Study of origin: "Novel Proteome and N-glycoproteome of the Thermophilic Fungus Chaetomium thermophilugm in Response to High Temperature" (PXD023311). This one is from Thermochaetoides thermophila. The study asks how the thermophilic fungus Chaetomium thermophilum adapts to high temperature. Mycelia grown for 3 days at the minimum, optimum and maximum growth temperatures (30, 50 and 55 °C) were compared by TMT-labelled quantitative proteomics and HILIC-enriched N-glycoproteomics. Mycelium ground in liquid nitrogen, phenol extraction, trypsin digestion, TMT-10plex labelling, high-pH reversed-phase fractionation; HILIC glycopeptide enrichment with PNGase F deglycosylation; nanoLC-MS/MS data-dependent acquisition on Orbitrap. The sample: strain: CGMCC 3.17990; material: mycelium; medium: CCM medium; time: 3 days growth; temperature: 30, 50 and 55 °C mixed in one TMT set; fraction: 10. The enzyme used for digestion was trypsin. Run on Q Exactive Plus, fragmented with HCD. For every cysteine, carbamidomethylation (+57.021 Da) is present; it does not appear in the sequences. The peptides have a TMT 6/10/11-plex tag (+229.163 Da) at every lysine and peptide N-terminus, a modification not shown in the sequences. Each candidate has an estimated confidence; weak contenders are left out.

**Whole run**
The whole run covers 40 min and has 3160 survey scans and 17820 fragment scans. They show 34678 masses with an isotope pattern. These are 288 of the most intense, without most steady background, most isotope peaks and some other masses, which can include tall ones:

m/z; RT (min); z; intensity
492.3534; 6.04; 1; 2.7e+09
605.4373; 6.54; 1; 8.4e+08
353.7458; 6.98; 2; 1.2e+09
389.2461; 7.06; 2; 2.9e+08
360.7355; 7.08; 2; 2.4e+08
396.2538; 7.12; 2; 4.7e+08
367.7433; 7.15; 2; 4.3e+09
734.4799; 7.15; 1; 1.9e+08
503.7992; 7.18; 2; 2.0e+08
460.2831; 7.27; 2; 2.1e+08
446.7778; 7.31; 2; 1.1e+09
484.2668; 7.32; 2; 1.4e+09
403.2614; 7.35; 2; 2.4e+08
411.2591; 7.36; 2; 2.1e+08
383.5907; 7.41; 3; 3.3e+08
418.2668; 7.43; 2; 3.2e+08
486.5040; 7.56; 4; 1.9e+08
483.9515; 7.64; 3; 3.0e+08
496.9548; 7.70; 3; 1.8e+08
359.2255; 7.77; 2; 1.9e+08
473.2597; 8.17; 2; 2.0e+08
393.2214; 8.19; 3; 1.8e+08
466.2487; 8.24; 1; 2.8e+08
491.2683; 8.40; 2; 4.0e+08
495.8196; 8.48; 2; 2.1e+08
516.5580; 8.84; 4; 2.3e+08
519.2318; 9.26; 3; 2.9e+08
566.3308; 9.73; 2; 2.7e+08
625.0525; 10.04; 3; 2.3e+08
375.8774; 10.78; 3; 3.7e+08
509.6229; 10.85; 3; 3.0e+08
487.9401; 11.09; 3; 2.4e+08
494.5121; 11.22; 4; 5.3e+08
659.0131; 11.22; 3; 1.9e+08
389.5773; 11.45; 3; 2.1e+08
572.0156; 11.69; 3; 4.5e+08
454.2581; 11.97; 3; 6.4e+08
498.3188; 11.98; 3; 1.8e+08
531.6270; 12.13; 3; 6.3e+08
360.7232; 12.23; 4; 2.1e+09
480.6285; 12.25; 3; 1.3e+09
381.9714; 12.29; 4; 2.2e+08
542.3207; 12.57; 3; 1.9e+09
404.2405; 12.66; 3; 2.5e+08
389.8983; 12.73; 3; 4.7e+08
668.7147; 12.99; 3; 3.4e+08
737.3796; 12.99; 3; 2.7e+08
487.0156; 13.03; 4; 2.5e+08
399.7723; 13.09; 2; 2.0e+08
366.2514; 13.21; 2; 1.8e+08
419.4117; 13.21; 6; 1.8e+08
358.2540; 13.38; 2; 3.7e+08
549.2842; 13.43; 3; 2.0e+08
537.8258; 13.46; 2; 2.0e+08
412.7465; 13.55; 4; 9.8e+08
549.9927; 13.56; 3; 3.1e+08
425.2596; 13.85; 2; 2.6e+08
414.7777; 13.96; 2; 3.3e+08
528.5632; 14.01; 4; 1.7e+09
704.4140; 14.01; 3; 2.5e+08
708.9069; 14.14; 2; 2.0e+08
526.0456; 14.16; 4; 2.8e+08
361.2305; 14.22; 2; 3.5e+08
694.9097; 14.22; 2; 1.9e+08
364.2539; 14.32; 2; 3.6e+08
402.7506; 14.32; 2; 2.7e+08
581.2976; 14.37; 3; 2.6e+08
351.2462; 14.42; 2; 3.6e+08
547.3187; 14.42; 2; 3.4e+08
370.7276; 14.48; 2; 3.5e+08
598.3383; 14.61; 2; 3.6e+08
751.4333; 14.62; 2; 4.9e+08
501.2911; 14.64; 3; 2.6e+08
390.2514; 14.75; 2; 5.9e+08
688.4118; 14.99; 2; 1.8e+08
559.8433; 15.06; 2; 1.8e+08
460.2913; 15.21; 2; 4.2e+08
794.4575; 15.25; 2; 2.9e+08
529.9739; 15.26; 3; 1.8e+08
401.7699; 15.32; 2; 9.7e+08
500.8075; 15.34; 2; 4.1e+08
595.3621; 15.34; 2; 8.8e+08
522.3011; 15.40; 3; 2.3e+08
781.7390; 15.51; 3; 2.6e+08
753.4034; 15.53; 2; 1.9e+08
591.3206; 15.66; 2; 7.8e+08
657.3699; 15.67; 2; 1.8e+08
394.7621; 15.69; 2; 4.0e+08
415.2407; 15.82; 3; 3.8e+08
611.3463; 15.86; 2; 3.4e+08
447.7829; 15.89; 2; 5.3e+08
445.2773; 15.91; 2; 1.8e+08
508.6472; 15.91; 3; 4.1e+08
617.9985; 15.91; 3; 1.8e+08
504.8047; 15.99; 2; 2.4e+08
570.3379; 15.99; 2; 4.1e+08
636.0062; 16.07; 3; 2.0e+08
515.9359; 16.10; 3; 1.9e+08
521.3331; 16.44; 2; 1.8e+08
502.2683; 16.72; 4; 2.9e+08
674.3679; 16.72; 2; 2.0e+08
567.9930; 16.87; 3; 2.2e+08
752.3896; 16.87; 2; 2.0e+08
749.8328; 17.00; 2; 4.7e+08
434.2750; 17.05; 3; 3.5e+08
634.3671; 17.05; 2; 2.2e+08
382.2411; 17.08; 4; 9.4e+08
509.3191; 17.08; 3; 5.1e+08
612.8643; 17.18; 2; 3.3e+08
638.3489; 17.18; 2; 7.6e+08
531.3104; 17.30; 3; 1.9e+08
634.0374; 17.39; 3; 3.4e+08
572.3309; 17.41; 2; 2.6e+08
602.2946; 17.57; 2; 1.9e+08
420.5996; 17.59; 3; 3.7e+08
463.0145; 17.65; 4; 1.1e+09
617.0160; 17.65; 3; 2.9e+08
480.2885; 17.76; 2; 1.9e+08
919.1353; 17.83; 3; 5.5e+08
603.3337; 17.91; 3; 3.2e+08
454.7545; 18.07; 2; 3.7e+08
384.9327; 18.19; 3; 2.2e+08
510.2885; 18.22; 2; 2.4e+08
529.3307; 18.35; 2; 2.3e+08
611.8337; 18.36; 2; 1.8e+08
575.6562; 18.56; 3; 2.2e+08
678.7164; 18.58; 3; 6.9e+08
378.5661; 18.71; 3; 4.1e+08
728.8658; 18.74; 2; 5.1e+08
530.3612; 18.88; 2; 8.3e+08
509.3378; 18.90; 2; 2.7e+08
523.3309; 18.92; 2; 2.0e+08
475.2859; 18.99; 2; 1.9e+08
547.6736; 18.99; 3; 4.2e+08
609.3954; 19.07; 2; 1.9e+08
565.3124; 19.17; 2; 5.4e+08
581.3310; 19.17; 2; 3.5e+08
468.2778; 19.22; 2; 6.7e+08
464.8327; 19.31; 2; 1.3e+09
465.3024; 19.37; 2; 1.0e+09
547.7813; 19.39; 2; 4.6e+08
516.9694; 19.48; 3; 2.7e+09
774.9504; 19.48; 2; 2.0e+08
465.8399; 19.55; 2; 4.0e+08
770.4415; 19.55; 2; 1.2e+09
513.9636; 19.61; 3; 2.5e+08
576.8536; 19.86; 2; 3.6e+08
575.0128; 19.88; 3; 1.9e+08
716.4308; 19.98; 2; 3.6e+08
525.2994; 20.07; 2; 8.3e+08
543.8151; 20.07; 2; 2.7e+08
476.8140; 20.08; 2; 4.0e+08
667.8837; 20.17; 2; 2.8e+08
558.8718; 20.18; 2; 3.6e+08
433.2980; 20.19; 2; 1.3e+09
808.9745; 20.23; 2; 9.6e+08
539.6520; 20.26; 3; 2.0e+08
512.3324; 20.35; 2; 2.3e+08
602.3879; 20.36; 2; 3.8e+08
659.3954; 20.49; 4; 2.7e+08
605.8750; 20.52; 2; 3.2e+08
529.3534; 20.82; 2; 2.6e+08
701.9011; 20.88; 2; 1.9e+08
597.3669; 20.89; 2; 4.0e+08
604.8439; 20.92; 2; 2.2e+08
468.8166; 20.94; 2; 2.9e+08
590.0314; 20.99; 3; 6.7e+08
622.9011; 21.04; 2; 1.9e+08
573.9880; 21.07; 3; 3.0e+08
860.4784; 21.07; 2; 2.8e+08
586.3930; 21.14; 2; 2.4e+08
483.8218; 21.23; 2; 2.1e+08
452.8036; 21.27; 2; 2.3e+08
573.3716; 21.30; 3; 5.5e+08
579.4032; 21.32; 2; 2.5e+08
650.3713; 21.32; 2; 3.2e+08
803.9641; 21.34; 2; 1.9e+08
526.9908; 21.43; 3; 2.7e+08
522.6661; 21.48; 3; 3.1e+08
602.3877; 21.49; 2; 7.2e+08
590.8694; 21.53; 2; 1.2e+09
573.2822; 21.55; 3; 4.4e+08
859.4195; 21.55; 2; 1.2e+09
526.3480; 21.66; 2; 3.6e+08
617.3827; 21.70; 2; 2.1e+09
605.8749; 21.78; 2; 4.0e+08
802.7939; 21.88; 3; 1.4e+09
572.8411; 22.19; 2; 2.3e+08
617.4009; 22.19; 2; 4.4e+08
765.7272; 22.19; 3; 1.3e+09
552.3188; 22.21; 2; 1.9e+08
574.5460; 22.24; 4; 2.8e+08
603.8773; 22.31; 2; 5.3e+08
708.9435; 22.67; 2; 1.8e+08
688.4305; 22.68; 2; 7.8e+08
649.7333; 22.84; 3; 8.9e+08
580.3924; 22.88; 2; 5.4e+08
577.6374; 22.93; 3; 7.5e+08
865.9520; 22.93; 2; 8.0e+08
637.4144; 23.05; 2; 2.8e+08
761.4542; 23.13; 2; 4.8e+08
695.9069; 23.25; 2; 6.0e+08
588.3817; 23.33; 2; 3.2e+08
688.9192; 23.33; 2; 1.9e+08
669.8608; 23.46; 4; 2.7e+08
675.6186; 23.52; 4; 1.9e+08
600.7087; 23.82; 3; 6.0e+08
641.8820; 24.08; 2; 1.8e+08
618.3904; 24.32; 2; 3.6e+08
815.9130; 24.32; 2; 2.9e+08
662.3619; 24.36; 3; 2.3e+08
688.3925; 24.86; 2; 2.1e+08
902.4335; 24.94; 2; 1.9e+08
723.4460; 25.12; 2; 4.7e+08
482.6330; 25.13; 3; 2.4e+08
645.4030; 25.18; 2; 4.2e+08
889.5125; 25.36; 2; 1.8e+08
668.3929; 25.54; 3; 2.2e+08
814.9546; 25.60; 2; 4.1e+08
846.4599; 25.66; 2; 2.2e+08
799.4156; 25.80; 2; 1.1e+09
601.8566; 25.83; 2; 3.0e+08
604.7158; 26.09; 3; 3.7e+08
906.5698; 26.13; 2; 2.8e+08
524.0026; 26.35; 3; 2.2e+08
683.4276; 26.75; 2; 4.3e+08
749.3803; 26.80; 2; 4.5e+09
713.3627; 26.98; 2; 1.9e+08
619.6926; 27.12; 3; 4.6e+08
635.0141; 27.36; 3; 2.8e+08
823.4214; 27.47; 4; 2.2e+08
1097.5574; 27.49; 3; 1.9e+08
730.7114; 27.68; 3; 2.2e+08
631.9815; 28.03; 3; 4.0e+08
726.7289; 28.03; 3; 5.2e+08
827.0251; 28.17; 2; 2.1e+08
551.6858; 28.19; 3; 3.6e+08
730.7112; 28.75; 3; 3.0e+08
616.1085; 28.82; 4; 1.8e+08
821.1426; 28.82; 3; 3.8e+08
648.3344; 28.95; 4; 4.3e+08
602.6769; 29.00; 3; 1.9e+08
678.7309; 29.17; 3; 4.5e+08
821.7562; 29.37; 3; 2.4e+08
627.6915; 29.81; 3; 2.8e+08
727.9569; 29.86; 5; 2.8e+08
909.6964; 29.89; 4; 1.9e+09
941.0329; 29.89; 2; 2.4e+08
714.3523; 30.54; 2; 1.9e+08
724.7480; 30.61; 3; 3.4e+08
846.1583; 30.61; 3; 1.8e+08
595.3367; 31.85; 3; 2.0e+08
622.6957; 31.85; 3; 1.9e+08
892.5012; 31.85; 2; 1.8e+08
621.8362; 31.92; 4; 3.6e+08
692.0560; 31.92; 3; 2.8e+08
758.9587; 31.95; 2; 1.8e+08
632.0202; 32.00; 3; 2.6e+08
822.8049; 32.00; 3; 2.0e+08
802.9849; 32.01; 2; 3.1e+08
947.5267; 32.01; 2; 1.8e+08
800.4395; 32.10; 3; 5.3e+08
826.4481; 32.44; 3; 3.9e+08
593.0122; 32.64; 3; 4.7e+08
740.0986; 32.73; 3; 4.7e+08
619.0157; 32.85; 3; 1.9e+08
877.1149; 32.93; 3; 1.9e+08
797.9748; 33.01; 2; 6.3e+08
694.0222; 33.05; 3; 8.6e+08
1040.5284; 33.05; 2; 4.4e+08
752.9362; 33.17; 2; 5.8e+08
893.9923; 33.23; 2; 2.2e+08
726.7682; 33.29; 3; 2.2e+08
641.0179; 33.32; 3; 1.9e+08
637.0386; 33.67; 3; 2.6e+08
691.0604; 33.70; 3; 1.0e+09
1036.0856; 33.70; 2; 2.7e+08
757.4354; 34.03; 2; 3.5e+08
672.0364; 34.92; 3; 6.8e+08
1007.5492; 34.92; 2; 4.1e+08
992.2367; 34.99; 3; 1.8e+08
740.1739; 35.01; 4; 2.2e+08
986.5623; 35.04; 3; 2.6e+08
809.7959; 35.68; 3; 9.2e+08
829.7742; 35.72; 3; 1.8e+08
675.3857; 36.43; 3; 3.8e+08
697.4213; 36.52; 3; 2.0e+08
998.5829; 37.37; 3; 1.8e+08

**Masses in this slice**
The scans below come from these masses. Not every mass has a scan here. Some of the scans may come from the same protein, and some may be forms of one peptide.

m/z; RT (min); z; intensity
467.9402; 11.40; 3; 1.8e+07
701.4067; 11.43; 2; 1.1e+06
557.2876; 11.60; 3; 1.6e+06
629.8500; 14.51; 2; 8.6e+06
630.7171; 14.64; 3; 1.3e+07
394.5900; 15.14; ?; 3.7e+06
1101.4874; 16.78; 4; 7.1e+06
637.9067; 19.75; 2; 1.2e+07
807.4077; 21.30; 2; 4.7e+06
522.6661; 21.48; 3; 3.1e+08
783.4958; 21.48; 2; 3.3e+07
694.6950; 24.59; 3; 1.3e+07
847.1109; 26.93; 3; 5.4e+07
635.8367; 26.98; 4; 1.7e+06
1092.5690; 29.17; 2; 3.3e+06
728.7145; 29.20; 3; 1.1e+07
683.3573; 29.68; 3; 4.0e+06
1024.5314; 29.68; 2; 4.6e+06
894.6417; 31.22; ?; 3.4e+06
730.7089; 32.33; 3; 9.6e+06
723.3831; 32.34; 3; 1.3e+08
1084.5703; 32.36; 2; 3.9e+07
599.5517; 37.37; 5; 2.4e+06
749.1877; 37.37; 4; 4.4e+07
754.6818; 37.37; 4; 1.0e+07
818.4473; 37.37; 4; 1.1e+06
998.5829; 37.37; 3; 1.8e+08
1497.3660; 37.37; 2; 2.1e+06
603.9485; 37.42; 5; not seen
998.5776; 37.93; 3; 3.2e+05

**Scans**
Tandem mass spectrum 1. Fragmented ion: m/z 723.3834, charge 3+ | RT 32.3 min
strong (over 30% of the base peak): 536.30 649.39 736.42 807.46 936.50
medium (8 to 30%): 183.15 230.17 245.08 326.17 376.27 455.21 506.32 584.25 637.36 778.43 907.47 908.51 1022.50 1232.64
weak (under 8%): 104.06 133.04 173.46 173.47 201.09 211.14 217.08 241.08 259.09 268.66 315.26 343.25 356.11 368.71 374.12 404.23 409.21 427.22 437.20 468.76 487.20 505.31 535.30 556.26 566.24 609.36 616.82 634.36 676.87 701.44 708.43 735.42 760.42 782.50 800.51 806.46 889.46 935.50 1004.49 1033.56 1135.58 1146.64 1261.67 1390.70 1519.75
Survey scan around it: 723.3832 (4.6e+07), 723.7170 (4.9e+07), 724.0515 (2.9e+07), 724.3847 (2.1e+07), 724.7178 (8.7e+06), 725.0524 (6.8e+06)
Peptide candidates: {"LYMVAEPLDEELCK": 0.99}
Annotation: {"y1": 376.27, "y2": 536.30, "y2++": 268.66, "y3": 649.39, "y4": 778.43, "y5": 907.47, "y6": 1022.50, "y7": 1135.58, "y8": 1232.64, "y8++": 616.82, "b1": 343.25, "b2": 506.32, "b3": 637.36, "b4": 736.42, "b5": 807.46, "b6": 936.50, "b7": 1033.56, "b8": 1146.64, "b9": 1261.67, "b10": 1390.70, "b11": 1519.75, "y4-H2O": 760.42, "y5-H2O": 889.46, "y6-H2O": 1004.49, "a1": 315.26, "a3": 609.36, "a4": 708.43, "a6": 908.51, "internal PL-CO": 183.15, "internal AE": 201.09, "internal PL": 211.14, "internal DE-CO": 217.08, "internal EE-H2O": 241.08, "internal DE": 245.08, "internal EE": 259.09, "internal PLD": 326.17, "internal DEE-H2O": 356.11, "internal DEE": 374.12, "internal EPLD": 455.21, "internal LDEE": 487.20, "internal PLDEE": 584.25, "immonium C(cam)": 133.04, "intact tag": 230.17}

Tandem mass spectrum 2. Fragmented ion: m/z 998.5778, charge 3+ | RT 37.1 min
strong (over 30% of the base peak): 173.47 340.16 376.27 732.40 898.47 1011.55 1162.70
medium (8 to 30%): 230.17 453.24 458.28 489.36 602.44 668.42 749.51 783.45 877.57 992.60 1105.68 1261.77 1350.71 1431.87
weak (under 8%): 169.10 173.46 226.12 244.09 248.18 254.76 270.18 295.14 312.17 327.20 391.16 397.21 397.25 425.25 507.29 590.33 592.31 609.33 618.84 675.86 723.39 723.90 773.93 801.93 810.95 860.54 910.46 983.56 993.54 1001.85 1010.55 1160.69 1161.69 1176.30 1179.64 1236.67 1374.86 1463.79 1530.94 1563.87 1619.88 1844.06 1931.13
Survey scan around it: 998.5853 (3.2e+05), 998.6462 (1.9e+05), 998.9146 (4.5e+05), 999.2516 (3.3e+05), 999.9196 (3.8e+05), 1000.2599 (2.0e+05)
Peptide candidates: {"VEPIDDLPAGNIVGLVGIDQFLLK": 0.99}
Annotation: {"y1": 376.27, "y2": 489.36, "y3": 602.44, "y4": 749.51, "y5": 877.57, "y6": 992.60, "y7": 1105.68, "y8": 1162.70, "y9": 1261.77, "y10": 1374.86, "y11": 1431.87, "y12": 1530.94, "b2": 458.28, "b4": 668.42, "b5": 783.45, "b6": 898.47, "b7": 1011.55, "b9": 1179.64, "b10": 1236.67, "b11": 1350.71, "b12": 1463.79, "b14": 1619.88, "y5-NH3": 860.54, "b7-H2O": 993.54, "a7": 983.56, "internal PA": 169.10, "internal PAG": 226.12, "internal DQ": 244.09, "internal IVG": 270.18, "internal NIV": 327.20, "internal PAGN": 340.16, "internal DQF": 391.16, "internal PAGNI": 453.24, "intact tag": 230.17}

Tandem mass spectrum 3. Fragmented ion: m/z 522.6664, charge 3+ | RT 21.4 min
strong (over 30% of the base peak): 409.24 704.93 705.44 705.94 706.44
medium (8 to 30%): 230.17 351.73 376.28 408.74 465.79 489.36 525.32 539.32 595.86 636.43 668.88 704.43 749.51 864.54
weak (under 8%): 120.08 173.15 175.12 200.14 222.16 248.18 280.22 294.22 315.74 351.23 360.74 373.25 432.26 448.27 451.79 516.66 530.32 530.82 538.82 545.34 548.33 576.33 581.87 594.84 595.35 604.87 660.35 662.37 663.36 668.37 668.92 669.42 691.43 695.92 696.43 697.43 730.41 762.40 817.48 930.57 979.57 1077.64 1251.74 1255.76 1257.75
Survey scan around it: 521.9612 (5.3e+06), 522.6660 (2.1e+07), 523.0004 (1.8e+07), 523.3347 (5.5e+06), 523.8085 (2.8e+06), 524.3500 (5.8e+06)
Peptide candidates: {"KDDLFIK": 0.99}
Annotation: {"y1": 376.28, "y2": 489.36, "y3": 636.43, "y4": 749.51, "y5": 864.54, "y6": 979.57, "b1++": 294.22, "b2++": 351.73, "b3": 817.48, "b3++": 409.24, "b4": 930.57, "b4++": 465.79, "b5": 1077.64, "b5++": 539.32, "b6++": 595.86, "b5-H2O++": 530.32, "prec-H2O+++": 516.66, "immonium F": 120.08, "intact tag": 230.17}

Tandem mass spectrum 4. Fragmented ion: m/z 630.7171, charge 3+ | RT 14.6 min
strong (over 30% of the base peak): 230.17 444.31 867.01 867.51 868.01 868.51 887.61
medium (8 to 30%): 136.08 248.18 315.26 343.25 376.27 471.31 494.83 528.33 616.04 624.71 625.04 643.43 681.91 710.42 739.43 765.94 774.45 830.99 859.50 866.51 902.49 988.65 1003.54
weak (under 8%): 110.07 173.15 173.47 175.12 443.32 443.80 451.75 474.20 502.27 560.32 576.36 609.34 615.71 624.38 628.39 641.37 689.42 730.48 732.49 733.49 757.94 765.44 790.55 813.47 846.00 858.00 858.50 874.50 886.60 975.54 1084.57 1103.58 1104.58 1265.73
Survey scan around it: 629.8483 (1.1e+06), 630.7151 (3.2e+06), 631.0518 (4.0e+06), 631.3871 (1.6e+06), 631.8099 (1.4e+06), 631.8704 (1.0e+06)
Peptide candidates: {"IQGPNYTPGKK": 0.99}
Annotation: {"y1": 376.27, "y3": 790.55, "y4": 887.61, "y4++": 444.31, "y5": 988.65, "y5++": 494.83, "y6++": 576.36, "y8++": 681.91, "y9++": 710.42, "y10++": 774.45, "b1": 343.25, "b2": 471.31, "b3": 528.33, "b5": 739.43, "b6": 902.49, "b7": 1003.54, "b10++": 757.94, "y7-H2O++": 624.38, "y10-H2O++": 765.44, "y10-NH3++": 765.94, "a1": 315.26, "a2": 443.32, "a6": 874.50, "a7": 975.54, "prec-H2O+++": 624.71, "prec-NH3+++": 625.04, "immonium Y": 136.08, "intact tag": 230.17}

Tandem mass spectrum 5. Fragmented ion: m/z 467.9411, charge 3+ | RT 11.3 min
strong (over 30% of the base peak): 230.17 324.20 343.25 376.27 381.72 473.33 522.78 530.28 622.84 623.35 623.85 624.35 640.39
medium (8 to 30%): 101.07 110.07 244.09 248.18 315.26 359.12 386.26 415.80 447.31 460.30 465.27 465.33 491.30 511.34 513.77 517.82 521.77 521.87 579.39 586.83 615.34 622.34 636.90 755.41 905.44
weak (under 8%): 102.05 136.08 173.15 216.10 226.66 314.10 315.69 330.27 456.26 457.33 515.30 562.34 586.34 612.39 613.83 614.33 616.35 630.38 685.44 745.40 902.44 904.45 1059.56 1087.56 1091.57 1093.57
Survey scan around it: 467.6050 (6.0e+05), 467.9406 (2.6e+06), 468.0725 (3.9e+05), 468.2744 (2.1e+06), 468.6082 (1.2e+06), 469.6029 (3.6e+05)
Peptide candidates: {"LPAEDRDK": 0.99}
Annotation: {"y1": 376.27, "y2": 491.30, "y3++": 324.20, "y4++": 381.72, "y7": 1059.56, "y7++": 530.28, "b1": 343.25, "b3": 511.34, "b4": 640.39, "b5": 755.41, "b6++": 456.26, "b7++": 513.77, "y3-NH3": 630.38, "y3-NH3++": 315.69, "y4-NH3": 745.40, "y7-NH3++": 521.77, "a1": 315.26, "a4": 612.39, "immonium E": 102.05, "intact tag": 230.17}

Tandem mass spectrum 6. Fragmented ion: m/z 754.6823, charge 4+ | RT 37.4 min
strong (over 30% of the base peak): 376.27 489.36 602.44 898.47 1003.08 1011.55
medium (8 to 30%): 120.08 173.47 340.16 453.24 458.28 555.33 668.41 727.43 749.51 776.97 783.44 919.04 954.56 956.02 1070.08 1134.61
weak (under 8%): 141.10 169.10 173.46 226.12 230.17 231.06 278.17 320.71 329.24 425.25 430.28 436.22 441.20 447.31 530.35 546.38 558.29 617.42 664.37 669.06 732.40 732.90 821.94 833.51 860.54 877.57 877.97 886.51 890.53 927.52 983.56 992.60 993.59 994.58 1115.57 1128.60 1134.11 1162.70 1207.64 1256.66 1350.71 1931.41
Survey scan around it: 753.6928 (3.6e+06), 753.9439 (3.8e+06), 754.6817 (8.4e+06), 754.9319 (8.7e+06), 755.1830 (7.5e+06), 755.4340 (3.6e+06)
Peptide candidates: not identified

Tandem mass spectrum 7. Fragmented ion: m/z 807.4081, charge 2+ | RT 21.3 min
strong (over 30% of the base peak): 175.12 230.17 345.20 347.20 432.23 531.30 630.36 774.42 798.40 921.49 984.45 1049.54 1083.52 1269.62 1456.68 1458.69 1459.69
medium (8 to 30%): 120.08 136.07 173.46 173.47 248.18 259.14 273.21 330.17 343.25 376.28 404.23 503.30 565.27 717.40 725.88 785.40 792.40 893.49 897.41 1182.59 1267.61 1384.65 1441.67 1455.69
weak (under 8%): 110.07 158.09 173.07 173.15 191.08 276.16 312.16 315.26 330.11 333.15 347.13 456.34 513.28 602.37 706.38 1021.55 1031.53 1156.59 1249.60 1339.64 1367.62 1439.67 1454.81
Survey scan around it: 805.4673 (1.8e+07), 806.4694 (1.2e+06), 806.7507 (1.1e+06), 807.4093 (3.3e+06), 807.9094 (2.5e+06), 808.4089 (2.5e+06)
Peptide candidates: {"DSVVSGFQW(+31.99)ATR": 0.90}
Annotation: {"y1": 175.12, "y2": 276.16, "y3": 347.20, "y4": 565.27, "y7": 897.41, "y8": 984.45, "y9": 1083.52, "y10": 1182.59, "y11": 1269.62, "b1": 345.20, "b2": 432.23, "b3": 531.30, "b4": 630.36, "b5": 717.40, "b6": 774.42, "b7": 921.49, "b8": 1049.54, "b9": 1267.61, "y1-NH3": 158.09, "y2-NH3": 259.14, "y3-NH3": 330.17, "b3-H2O": 513.28, "b8-H2O": 1031.53, "b9-H2O": 1249.60, "a2": 404.23, "a3": 503.30, "a4": 602.37, "a7": 893.49, "a8": 1021.55, "prec-H2O++": 798.40, "internal GFQ": 333.15, "internal QW(+31.99)": 347.13, "immonium F": 120.08, "intact tag": 230.17}

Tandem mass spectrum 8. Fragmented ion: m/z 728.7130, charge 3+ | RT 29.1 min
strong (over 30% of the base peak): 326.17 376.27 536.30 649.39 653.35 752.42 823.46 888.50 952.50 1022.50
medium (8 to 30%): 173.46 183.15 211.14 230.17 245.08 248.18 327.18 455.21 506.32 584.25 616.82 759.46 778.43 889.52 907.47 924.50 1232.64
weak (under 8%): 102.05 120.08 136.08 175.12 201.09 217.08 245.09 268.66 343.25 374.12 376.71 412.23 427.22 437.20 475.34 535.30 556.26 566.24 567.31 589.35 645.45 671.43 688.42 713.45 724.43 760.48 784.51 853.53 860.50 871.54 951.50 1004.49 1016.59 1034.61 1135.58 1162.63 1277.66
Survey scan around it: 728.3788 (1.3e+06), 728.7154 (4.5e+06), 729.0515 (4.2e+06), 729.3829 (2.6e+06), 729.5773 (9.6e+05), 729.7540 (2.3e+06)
Compared with scan 1, this peptide measures about 15.99 Da heavier. Shared peaks include that scan's y2++, y3, y4, y5, y6, y7, y8 and y8++. Shifted by that mass: that scan's b3 to 653.35, b4 to 752.42, b5 to 823.46, b6 to 952.50, b8 to 1162.63.
Peptide candidates: {"LYM(+15.99)VAEPLDEELCK": 0.99}
Annotation: {"y1": 376.27, "y2": 536.30, "y2++": 268.66, "y3": 649.39, "y4": 778.43, "y5": 907.47, "y6": 1022.50, "y7": 1135.58, "y8": 1232.64, "y8++": 616.82, "b1": 343.25, "b2": 506.32, "b3": 653.35, "b4": 752.42, "b5": 823.46, "b6": 952.50, "b8": 1162.63, "b9": 1277.66, "y6-H2O": 1004.49, "b3-CH4SO": 589.35, "b4-CH4SO": 688.42, "b5-CH4SO": 759.46, "b6-CH4SO": 888.50, "a4": 724.43, "a6": 924.50, "internal PL-CO": 183.15, "internal AE": 201.09, "internal PL": 211.14, "internal DE-CO": 217.08, "internal DE": 245.08, "internal PLD": 326.17, "internal DEE": 374.12, "internal EPLD": 455.21, "internal PLDEE": 584.25, "immonium E": 102.05, "immonium Y": 136.08, "intact tag": 230.17}

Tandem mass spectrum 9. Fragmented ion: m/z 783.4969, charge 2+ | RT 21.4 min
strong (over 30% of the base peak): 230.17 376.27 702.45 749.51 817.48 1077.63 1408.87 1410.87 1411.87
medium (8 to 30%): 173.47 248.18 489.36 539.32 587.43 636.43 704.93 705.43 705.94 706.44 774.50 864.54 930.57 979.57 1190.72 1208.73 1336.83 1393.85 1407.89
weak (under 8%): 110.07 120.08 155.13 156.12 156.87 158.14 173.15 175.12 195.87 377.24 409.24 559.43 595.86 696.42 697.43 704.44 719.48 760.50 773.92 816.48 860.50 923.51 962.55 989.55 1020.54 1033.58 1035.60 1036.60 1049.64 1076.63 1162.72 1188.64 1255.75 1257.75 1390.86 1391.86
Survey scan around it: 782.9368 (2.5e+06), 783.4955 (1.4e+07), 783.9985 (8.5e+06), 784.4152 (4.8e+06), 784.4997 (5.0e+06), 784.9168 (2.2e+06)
Same neutral mass as scan 3, at another charge and at about the same time. Shared peaks include that scan's b5++, b6++, y1, y2, y3, y4, y5 and y6.
Peptide candidates: {"KDDLFIK": 0.99}
Annotation: {"y1": 376.27, "y2": 489.36, "y3": 636.43, "y4": 749.51, "y5": 864.54, "y6": 979.57, "b1": 587.43, "b2": 702.45, "b3": 817.48, "b4": 930.57, "b5": 1077.63, "b5++": 539.32, "b6": 1190.72, "b6++": 595.86, "y6-NH3": 962.55, "a1": 559.43, "a5": 1049.64, "a6": 1162.72, "prec-H2O++": 774.50, "immonium F": 120.08, "intact tag": 230.17}

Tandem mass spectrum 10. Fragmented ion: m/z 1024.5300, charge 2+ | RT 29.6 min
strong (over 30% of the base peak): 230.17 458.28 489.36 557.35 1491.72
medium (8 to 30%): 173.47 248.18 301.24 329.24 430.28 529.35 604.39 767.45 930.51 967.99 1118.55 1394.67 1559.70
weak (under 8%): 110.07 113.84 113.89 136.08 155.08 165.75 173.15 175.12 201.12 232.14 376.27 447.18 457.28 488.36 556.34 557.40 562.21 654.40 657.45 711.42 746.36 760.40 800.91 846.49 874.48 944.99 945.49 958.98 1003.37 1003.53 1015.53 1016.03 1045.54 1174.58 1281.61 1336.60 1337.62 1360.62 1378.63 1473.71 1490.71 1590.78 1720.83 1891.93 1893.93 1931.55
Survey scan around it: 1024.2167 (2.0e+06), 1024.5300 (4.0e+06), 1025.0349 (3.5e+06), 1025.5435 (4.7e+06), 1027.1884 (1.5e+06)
Peptide candidates: {"VEVPGYEN(+0.98)YYDKL": 0.99}
Annotation: {"y2": 489.36, "y3": 604.39, "y4": 767.45, "y5": 930.51, "y6": 1045.54, "y7": 1174.58, "y9": 1394.67, "y10": 1491.72, "y10++": 746.36, "y11": 1590.78, "b1": 329.24, "b2": 458.28, "b3": 557.35, "b4": 654.40, "b5": 711.42, "b6": 874.48, "b7": 1003.53, "b8": 1118.55, "b9": 1281.61, "b11": 1559.70, "b12++": 958.98, "y10-H2O": 1473.71, "a1": 301.24, "a2": 430.28, "a3": 529.35, "a6": 846.49, "prec-H2O++": 1015.53, "internal PG": 155.08, "internal PGYE": 447.18, "internal PGYEN(+0.98)": 562.21, "immonium Y": 136.08, "intact tag": 230.17, "prec-H2O++ isotope": 1016.03}

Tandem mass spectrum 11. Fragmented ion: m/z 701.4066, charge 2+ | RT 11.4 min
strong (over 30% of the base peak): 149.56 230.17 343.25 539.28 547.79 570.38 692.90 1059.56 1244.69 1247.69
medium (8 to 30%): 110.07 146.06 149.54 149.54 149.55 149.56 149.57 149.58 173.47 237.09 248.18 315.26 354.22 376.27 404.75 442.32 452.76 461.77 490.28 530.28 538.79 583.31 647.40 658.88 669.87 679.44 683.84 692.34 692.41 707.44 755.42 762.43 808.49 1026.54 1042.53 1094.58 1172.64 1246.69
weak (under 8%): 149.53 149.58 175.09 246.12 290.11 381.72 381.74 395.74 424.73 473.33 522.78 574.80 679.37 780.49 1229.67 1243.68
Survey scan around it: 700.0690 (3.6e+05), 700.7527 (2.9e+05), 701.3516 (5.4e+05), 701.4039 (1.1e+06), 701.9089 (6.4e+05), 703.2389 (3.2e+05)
The same neutral mass as scan 5, at another charge and at about the same time. Shared peaks include scan 5's b1, b5, y1, y4++, y7 and y7++.
Peptide candidates: {"LPAEDRDK": 0.85}
Annotation: {"y1": 376.27, "y3": 647.40, "y4": 762.43, "y4++": 381.72, "y7": 1059.56, "y7++": 530.28, "b1": 343.25, "b5": 755.42, "b7": 1026.54, "y7-NH3": 1042.53, "a1": 315.26, "prec-H2O++": 692.41, "prec-NH3++": 692.90, "intact tag": 230.17}

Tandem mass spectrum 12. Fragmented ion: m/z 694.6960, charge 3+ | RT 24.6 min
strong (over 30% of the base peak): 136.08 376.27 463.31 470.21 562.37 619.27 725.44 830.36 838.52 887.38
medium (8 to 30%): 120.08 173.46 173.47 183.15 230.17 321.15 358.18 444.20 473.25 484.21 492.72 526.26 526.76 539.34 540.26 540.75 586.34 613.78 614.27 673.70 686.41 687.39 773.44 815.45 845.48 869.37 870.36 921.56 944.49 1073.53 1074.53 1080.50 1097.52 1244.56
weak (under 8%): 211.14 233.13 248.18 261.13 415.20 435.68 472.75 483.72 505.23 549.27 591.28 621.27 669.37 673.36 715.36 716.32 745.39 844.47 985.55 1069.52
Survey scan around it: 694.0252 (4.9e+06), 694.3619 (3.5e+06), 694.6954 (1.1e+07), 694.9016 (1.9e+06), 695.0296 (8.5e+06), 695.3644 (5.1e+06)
Peptide candidates: {"DCNPNGPLM(+15.99)LYVSK": 0.99}
Annotation: {"y1": 376.27, "y2": 463.31, "y3": 562.37, "y4": 725.44, "y5": 838.52, "y6": 985.55, "b2": 505.23, "b3": 619.27, "b4": 716.32, "b5": 830.36, "b6": 887.38, "b8": 1097.52, "b9": 1244.56, "y6-CH4SO": 921.56, "b6-H2O": 869.37, "b6-NH3": 870.36, "b8-NH3": 1080.50, "a3": 591.28, "a8": 1069.52, "prec-CH4SO+++": 673.36, "internal PL-CO": 183.15, "internal PL": 211.14, "internal LM(+15.99)-CO": 233.13, "internal LM(+15.99)": 261.13, "internal PLM(+15.99)": 358.18, "internal GPLM(+15.99)": 415.20, "immonium Y": 136.08, "intact tag": 230.17, "prec-CH4SO+++ isotope": 673.70}

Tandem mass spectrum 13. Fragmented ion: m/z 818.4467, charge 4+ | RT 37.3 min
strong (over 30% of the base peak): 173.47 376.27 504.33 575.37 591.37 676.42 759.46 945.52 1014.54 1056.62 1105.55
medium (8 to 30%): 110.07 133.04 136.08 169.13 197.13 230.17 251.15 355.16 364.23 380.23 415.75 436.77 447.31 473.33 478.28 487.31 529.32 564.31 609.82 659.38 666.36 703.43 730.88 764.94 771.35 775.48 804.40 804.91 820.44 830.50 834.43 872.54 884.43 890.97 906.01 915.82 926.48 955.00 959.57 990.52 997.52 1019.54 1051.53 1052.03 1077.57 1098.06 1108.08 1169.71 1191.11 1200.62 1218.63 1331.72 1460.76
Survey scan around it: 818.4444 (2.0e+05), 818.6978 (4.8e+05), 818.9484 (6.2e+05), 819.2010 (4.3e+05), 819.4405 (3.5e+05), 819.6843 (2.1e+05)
Peptide candidates: {"TFLPAADCLLEM(+15.99)MILHLPSPVTAQK": 0.80, "TFLPAADCLLEMM(+15.99)ILHLPSPVTAQK": 0.15}
Annotation under the best match: {"y1": 376.27, "y2": 504.33, "y3": 575.37, "y4": 676.42, "y5": 775.48, "y6": 872.54, "y6++": 436.77, "y7": 959.57, "y8": 1056.62, "y9": 1169.71, "y14++": 906.01, "b2": 478.28, "b3": 591.37, "b5": 759.46, "b6": 830.50, "b7": 945.52, "b8": 1105.55, "b9": 1218.63, "b10": 1331.72, "b11": 1460.76, "b16++": 1051.53, "b17++": 1108.08, "y2-NH3": 487.31, "b9-H2O": 1200.62, "b19-H2O++": 1191.11, "internal PV-CO": 169.13, "internal PV": 197.13, "internal LH": 251.15, "internal PAAD": 355.16, "internal ILH": 364.23, "immonium H": 110.07, "immonium C(cam)": 133.04, "intact tag": 230.17, "b16++ isotope": 1052.03}

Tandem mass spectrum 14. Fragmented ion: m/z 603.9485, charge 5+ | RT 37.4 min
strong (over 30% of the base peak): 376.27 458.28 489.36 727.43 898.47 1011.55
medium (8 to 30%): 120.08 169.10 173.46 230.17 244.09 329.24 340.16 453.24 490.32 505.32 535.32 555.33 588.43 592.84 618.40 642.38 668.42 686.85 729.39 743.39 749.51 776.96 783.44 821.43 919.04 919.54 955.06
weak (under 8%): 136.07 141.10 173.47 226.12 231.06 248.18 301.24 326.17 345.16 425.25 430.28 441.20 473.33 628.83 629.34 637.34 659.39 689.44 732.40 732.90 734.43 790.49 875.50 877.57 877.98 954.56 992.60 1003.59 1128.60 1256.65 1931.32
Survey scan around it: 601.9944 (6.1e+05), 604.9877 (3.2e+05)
Relative to scan 2, this peptide measures about 21.99 Da heavier. Recurring here: scan 2's b4, b5, b6, b7, y1, y2, y4 and y5.
Peptide candidates: {"VEPIDDLPAGNIVGLVGIDQFLLK + a sodium ion in place of a proton (+21.982 Da) (site open)": 0.90}
Annotation: {"y1": 376.27, "y2": 489.36, "y4": 749.51, "y5": 877.57, "y8++": 592.84, "y9++": 642.38, "y11++": 727.43, "y12++": 776.96, "y15++": 919.04, "y16++": 954.56, "b1": 329.24, "b2": 458.28, "b3": 555.33, "b4": 668.42, "b5": 783.44, "b6": 898.47, "b7": 1011.55, "a1": 301.24, "a2": 430.28, "internal PA-CO": 141.10, "internal PA": 169.10, "internal PAG": 226.12, "internal DD": 231.06, "internal PID": 326.17, "internal PAGN": 340.16, "internal PIDD": 441.20, "internal PAGNI": 453.24, "immonium F": 120.08, "intact tag": 230.17, "y15++ isotope": 919.54, "y16++ isotope": 955.06}

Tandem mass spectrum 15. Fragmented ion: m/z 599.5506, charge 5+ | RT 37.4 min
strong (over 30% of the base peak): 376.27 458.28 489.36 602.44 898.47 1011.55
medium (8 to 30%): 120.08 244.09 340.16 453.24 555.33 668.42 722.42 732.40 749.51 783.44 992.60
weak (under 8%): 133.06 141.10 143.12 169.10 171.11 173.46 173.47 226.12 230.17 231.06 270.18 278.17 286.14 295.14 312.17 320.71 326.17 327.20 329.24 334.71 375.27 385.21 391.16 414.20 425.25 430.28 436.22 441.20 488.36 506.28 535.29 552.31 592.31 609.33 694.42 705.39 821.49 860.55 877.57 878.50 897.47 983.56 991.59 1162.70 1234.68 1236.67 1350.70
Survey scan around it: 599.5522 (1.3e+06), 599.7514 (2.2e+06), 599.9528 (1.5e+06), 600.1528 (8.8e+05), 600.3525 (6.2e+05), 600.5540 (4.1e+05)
Same neutral mass as scan 2, at another charge and at about the same time. The peaks in common include scan 2's b11, y1, y2, y3, y4, y5, y6 and y8.
Peptide candidates: {"VEPIDDLPAGNIVGLVGIDQFLLK": 0.99}
Annotation: {"y1": 376.27, "y2": 489.36, "y3": 602.44, "y4": 749.51, "y5": 877.57, "y6": 992.60, "y8": 1162.70, "b1": 329.24, "b2": 458.28, "b3": 555.33, "b4": 668.42, "b5": 783.44, "b6": 898.47, "b7": 1011.55, "b10": 1236.67, "b11": 1350.70, "y5-NH3": 860.55, "a2": 430.28, "a7": 983.56, "internal PA-CO": 141.10, "internal GL-CO": 143.12, "internal PA": 169.10, "internal GL": 171.11, "internal PAG": 226.12, "internal DD": 231.06, "internal DQ": 244.09, "internal IVG": 270.18, "internal GID": 286.14, "internal PID": 326.17, "internal NIV": 327.20, "internal PAGN": 340.16, "internal VGID": 385.21, "internal DQF": 391.16, "internal GIDQ": 414.20, "internal PIDD": 441.20, "internal PAGNI": 453.24, "internal PAGNIV": 552.31, "immonium F": 120.08, "intact tag": 230.17}

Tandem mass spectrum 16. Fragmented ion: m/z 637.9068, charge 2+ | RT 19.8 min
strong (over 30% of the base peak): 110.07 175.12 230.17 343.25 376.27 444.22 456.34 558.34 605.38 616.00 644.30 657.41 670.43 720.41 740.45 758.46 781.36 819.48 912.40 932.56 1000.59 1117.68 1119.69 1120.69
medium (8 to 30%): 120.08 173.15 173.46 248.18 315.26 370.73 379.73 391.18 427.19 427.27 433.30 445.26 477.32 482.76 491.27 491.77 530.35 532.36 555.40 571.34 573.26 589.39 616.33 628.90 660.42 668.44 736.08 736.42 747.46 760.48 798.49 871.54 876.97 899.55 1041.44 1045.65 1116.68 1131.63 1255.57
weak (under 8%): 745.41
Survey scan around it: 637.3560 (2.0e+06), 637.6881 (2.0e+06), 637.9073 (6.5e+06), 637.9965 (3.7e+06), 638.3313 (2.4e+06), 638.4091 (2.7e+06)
Peptide candidates: {"LLVDQTK": 0.99}
Annotation: {"y1": 376.27, "y2": 477.32, "y3": 605.38, "y4": 720.41, "y5": 819.48, "y6": 932.56, "b1": 343.25, "b2": 456.34, "b3": 555.40, "b4": 670.43, "b5": 798.49, "b6": 899.55, "a1": 315.26, "a6": 871.54, "prec-H2O++": 628.90, "intact tag": 230.17}

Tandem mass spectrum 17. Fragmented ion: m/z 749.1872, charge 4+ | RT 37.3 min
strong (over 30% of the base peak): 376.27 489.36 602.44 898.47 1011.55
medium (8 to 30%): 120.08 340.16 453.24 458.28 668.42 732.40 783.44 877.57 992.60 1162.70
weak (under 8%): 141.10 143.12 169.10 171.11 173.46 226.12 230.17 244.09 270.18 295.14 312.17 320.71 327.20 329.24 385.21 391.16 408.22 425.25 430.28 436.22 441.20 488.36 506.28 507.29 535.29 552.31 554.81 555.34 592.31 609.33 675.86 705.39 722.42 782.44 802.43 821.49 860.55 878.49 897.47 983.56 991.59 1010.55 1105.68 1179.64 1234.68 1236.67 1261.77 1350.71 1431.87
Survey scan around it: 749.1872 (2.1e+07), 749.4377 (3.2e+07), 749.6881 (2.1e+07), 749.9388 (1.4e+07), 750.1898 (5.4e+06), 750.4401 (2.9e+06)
Same neutral mass as scan 15, in a different charge state and at about the same time. Recurring here: scan 15's b10, b11, y1, y2, y3, y5, y6 and y8.
Peptide candidates: {"VEPIDDLPAGNIVGLVGIDQFLLK": 0.99}
Annotation: {"y1": 376.27, "y2": 489.36, "y3": 602.44, "y5": 877.57, "y6": 992.60, "y7": 1105.68, "y8": 1162.70, "y9": 1261.77, "y11": 1431.87, "b1": 329.24, "b2": 458.28, "b3": 555.34, "b4": 668.42, "b5": 783.44, "b6": 898.47, "b7": 1011.55, "b9": 1179.64, "b10": 1236.67, "b11": 1350.71, "y5-NH3": 860.55, "a2": 430.28, "a7": 983.56, "internal PA-CO": 141.10, "internal GL-CO": 143.12, "internal PA": 169.10, "internal GL": 171.11, "internal PAG": 226.12, "internal DQ": 244.09, "internal IVG": 270.18, "internal NIV": 327.20, "internal PAGN": 340.16, "internal VGID": 385.21, "internal DQF": 391.16, "internal PIDD": 441.20, "internal PAGNI": 453.24, "internal PAGNIV": 552.31, "immonium F": 120.08, "intact tag": 230.17}

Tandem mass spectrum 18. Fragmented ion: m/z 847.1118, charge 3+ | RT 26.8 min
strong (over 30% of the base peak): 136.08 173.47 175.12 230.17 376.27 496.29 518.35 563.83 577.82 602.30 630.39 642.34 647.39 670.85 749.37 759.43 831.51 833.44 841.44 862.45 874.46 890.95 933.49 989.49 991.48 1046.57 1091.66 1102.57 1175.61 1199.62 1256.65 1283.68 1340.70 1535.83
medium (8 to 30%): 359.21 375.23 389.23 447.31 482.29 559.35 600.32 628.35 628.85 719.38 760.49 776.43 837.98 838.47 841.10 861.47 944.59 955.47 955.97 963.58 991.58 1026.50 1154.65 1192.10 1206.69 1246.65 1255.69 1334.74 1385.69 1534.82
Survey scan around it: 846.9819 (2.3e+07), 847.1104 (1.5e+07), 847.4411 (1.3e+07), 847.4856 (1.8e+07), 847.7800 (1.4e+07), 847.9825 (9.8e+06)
Peptide candidates: {"YRVETLYEGPLDDEAAISIR": 0.99}
Annotation: {"y1": 175.12, "y3": 375.23, "y5": 559.35, "y6": 630.39, "y7": 759.43, "y8": 874.46, "y9": 989.49, "y10": 1102.57, "y11": 1199.62, "y11++": 600.32, "y12": 1256.65, "y13": 1385.69, "b4++": 389.23, "b6": 991.58, "b6++": 496.29, "b7": 1154.65, "b7++": 577.82, "b8": 1283.68, "b8++": 642.34, "b9": 1340.70, "b9++": 670.85, "b10++": 719.38, "b12++": 833.44, "b13++": 890.95, "b14++": 955.47, "b16++": 1026.50, "b5-NH3": 861.47, "a6": 963.58, "a8": 1255.69, "prec-H2O+++": 841.10, "prec-NH3+++": 841.44, "immonium Y": 136.08, "intact tag": 230.17, "b14++ isotope": 955.97}

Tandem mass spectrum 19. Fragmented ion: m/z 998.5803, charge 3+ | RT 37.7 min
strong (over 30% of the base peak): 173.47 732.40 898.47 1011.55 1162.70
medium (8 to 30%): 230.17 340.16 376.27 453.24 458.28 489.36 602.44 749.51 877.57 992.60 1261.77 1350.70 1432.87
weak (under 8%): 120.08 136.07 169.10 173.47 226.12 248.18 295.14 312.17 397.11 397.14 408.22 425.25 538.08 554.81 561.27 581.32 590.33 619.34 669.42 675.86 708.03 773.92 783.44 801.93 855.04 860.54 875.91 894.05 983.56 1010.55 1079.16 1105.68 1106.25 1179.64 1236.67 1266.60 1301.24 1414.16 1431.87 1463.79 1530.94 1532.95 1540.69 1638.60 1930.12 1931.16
Same neutral mass as scan 17, at another charge and at about the same time. Shared peaks include that scan's y2, y3, y5, y6, y7, y8, y9 and y11.
Peptide candidates: {"VEPIDDLPAGNIVGLVGIDQFLLK": 0.99}
Annotation: {"y1": 376.27, "y2": 489.36, "y3": 602.44, "y4": 749.51, "y5": 877.57, "y6": 992.60, "y7": 1105.68, "y8": 1162.70, "y9": 1261.77, "y11": 1431.87, "y12": 1530.94, "b2": 458.28, "b5": 783.44, "b6": 898.47, "b7": 1011.55, "b9": 1179.64, "b10": 1236.67, "b11": 1350.70, "b12": 1463.79, "y5-NH3": 860.54, "a7": 983.56, "internal PA": 169.10, "internal PAG": 226.12, "internal PAGN": 340.16, "internal PAGNI": 453.24, "immonium F": 120.08, "intact tag": 230.17}

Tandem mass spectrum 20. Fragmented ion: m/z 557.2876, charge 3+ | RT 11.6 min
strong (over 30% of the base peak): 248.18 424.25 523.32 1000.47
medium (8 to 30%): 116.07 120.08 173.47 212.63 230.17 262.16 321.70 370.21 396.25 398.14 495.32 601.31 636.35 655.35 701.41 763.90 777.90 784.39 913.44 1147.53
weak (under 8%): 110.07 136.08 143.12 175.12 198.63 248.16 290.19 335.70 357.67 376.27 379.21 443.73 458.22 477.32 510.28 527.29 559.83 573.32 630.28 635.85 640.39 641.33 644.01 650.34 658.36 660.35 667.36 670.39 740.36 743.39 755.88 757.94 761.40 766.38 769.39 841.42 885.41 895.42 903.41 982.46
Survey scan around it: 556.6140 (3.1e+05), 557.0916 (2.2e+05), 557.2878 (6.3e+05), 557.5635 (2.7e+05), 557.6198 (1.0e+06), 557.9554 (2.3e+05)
Peptide candidates: {"GHVFSEEQRPGTP": 0.99}
Annotation: {"y1": 116.07, "y5": 527.29, "y6": 655.35, "y7": 784.39, "y8": 913.44, "y9": 1000.47, "y10": 1147.53, "b2": 424.25, "b2++": 212.63, "b3": 523.32, "b3++": 262.16, "b4": 670.39, "b4++": 335.70, "b5++": 379.21, "b6++": 443.73, "b9++": 650.34, "b12++": 777.90, "y7-H2O": 766.38, "y8-H2O": 895.42, "y9-H2O": 982.46, "b5-H2O++": 370.21, "b9-H2O++": 641.33, "b12-NH3++": 769.39, "a2": 396.25, "a3": 495.32, "immonium H": 110.07, "immonium F": 120.08, "intact tag": 230.17}

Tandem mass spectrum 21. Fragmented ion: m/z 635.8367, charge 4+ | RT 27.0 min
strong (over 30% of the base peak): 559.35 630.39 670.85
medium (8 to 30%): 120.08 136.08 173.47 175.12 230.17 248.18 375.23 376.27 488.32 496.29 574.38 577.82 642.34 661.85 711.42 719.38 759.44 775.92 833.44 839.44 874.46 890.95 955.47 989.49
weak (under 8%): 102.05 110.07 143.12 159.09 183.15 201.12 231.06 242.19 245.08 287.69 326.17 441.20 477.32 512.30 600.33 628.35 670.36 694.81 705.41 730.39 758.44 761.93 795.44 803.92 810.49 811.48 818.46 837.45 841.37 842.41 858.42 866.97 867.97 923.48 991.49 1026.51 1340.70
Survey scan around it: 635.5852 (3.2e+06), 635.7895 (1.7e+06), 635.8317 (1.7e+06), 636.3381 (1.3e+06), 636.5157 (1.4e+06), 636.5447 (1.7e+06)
Peptide candidates: {"YRVETLYEGPLDDEAAISIR isolated at M+1": 0.99}
Annotation: {"y1": 175.12, "y3": 375.23, "y4": 488.32, "y5": 559.35, "y6": 630.39, "y7": 759.44, "y8": 874.46, "y9": 989.49, "b6++": 496.29, "b7++": 577.82, "b8++": 642.34, "b9": 1340.70, "b9++": 670.85, "b10++": 719.38, "b11++": 775.92, "b12++": 833.44, "b13++": 890.95, "b14++": 955.47, "b16++": 1026.51, "b9-H2O++": 661.85, "internal IS": 201.12, "internal DD": 231.06, "internal DE": 245.08, "internal PLD": 326.17, "internal PLDD": 441.20, "immonium E": 102.05, "immonium Y": 136.08, "intact tag": 230.17}

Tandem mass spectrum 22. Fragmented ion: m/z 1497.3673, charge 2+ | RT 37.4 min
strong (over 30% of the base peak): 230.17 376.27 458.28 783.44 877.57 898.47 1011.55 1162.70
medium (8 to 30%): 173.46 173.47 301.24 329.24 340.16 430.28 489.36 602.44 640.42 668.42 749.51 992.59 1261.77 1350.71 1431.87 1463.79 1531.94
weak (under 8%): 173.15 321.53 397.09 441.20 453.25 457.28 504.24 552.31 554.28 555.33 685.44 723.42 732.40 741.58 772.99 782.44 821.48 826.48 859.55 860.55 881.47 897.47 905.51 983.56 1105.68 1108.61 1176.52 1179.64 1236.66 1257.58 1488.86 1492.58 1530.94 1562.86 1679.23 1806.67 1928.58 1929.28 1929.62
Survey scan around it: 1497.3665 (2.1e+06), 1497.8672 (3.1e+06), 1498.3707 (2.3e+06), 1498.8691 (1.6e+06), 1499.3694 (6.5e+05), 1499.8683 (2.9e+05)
Same neutral mass as scan 17, at another charge and at about the same time. Recurring here: that scan's y2, y3, y5, y6, y7, y8, y9 and y11.
Peptide candidates: {"VEPIDDLPAGNIVGLVGIDQFLLK": 0.99}
Annotation: {"y1": 376.27, "y2": 489.36, "y3": 602.44, "y4": 749.51, "y5": 877.57, "y6": 992.59, "y7": 1105.68, "y8": 1162.70, "y9": 1261.77, "y11": 1431.87, "y12": 1530.94, "b1": 329.24, "b2": 458.28, "b3": 555.33, "b4": 668.42, "b5": 783.44, "b6": 898.47, "b7": 1011.55, "b8": 1108.61, "b9": 1179.64, "b10": 1236.66, "b11": 1350.71, "b12": 1463.79, "b13": 1562.86, "y5-NH3": 860.55, "a1": 301.24, "a2": 430.28, "a4": 640.42, "a7": 983.56, "prec-NH3++": 1488.86, "internal PAGN": 340.16, "internal PIDD": 441.20, "internal PAGNI": 453.25, "internal IDQF": 504.24, "internal PAGNIV": 552.31, "internal PIDDL": 554.28, "intact tag": 230.17, "y12 isotope": 1531.94}

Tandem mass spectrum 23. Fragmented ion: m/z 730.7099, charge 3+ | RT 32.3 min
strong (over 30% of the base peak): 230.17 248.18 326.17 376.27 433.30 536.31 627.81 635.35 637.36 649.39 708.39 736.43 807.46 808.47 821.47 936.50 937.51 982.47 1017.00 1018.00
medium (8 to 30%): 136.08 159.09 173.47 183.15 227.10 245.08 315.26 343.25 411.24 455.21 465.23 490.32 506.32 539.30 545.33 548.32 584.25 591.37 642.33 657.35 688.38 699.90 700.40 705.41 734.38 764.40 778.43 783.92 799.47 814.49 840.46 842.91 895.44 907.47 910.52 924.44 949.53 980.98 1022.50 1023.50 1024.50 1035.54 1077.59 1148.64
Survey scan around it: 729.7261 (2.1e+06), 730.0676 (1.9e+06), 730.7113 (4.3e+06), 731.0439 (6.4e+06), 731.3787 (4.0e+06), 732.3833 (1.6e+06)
Compared with scan 1, the neutral mass is about 21.98 Da heavier. Recurring here: scan 1's b4, b5, b6, y1, y2, y3, y4 and y5. Moved by the same mass, divided by the ion's charge: scan 1's y8++ to 627.81.
Peptide candidates: {"LYMVAEPLDEELCK with a sodium ion in place of a proton (+21.982 Da) (unlocalised)": 0.90}
Annotation: {"y1": 376.27, "y2": 536.31, "y3": 649.39, "y4": 778.43, "y5": 907.47, "y8++": 627.81, "y12++": 842.91, "y13++": 924.44, "b1": 343.25, "b2": 506.32, "b3": 637.36, "b4": 736.43, "b5": 807.46, "b6": 936.50, "a1": 315.26, "immonium Y": 136.08, "intact tag": 230.17}

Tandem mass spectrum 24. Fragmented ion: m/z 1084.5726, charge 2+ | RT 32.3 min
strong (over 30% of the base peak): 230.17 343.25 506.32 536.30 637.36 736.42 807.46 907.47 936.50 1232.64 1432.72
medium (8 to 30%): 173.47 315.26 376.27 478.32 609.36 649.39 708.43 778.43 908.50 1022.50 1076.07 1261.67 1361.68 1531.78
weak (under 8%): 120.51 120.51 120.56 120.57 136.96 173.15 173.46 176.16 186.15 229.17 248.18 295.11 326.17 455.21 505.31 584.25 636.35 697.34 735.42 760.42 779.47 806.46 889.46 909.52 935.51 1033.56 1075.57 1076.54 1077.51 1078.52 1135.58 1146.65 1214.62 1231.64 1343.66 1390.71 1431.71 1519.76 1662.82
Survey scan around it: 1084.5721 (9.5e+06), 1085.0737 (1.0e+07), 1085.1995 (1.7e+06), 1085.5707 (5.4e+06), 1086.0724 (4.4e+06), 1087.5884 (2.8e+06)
Same neutral mass as scan 1, at another charge and at about the same time. Shared peaks include that scan's y1, y2, y3, y4, y5, y6, y7 and y8.
Peptide candidates: {"LYMVAEPLDEELCK": 0.99}
Annotation: {"y1": 376.27, "y2": 536.30, "y3": 649.39, "y4": 778.43, "y5": 907.47, "y6": 1022.50, "y7": 1135.58, "y8": 1232.64, "y9": 1361.68, "y10": 1432.72, "y11": 1531.78, "y12": 1662.82, "b1": 343.25, "b2": 506.32, "b3": 637.36, "b4": 736.42, "b5": 807.46, "b6": 936.50, "b7": 1033.56, "b9": 1261.67, "b10": 1390.71, "b11": 1519.76, "y4-H2O": 760.42, "y5-H2O": 889.46, "y8-H2O": 1214.62, "y9-H2O": 1343.66, "a1": 315.26, "a2": 478.32, "a3": 609.36, "a4": 708.43, "a5": 779.47, "prec-H2O++": 1075.57, "prec-NH3++": 1076.07, "internal YM": 295.11, "internal PLD": 326.17, "internal EPLD": 455.21, "internal PLDEE": 584.25, "internal PLDEEL": 697.34, "intact tag": 230.17}

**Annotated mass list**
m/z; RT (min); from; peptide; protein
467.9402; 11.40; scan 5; LPAEDRDK; Elongation factor 2 (G0S5T7)
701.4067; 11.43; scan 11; LPAEDRDK; Elongation factor 2 (G0S5T7)
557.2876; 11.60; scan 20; GHVFSEEQRPGTP; Elongation factor 2 (G0S5T7)
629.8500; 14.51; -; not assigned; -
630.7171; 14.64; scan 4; IQGPNYTPGKK; Elongation factor 2 (G0S5T7)
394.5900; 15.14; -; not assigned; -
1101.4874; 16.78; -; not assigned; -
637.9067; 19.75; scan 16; LLVDQTK; Elongation factor 2 (G0S5T7)
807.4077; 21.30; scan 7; DSVVSGFQW(+31.99)ATR; Elongation factor 2 (G0S5T7)
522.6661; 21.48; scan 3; KDDLFIK; Elongation factor 2 (G0S5T7)
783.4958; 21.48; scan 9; KDDLFIK; Elongation factor 2 (G0S5T7)
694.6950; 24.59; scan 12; DCNPNGPLM(+15.99)LYVSK; Elongation factor 2 (G0S5T7)
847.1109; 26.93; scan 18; YRVETLYEGPLDDEAAISIR; Elongation factor 2 (G0S5T7)
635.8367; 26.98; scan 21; YRVETLYEGPLDDEAAISIR isolated at M+1; Elongation factor 2 (G0S5T7)
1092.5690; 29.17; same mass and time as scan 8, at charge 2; LYM(+15.99)VAEPLDEELCK; Elongation factor 2 (G0S5T7)
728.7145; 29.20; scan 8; LYM(+15.99)VAEPLDEELCK; Elongation factor 2 (G0S5T7)
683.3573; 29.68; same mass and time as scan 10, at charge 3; VEVPGYEN(+0.98)YYDKL; Elongation factor 2 (G0S5T7)
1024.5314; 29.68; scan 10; VEVPGYEN(+0.98)YYDKL; Elongation factor 2 (G0S5T7)
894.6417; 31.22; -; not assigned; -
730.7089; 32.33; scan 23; LYMVAEPLDEELCK and a sodium ion in place of a proton (+21.982 Da), position not fixed by the fragments; Elongation factor 2 (G0S5T7)
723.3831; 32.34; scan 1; LYMVAEPLDEELCK; Elongation factor 2 (G0S5T7)
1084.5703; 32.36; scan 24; LYMVAEPLDEELCK; Elongation factor 2 (G0S5T7)
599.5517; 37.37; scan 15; VEPIDDLPAGNIVGLVGIDQFLLK; Elongation factor 2 (G0S5T7)
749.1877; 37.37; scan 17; VEPIDDLPAGNIVGLVGIDQFLLK; Elongation factor 2 (G0S5T7)
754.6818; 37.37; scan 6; not assigned; -
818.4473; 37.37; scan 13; TFLPAADCLLEM(+15.99)MILHLPSPVTAQK (site uncertain); Elongation factor 2 (G0S5T7)
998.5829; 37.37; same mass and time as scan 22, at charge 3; VEPIDDLPAGNIVGLVGIDQFLLK; Elongation factor 2 (G0S5T7)
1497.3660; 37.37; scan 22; VEPIDDLPAGNIVGLVGIDQFLLK; Elongation factor 2 (G0S5T7)
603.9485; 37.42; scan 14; VEPIDDLPAGNIVGLVGIDQFLLK + a sodium ion in place of a proton (+21.982 Da) (site open); Elongation factor 2 (G0S5T7)
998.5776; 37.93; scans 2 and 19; VEPIDDLPAGNIVGLVGIDQFLLK; Elongation factor 2 (G0S5T7)

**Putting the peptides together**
- Scans 1, 2, 3, 4, 5, 7, 8, 9, 10, 11, 12, 13, 14, 15, 16, 17, 18, 19, 20, 21, 22, 23 and 24: 12 peptides of Elongation factor 2 (CTHT_0033570, G0S5T7, Chaetomium thermophilum). These scans cover residues 309-316, 328-386, 415-431, 444-467, 588-601, 647-653, 663-674, 754-766 and 833-845 of its 845 residues.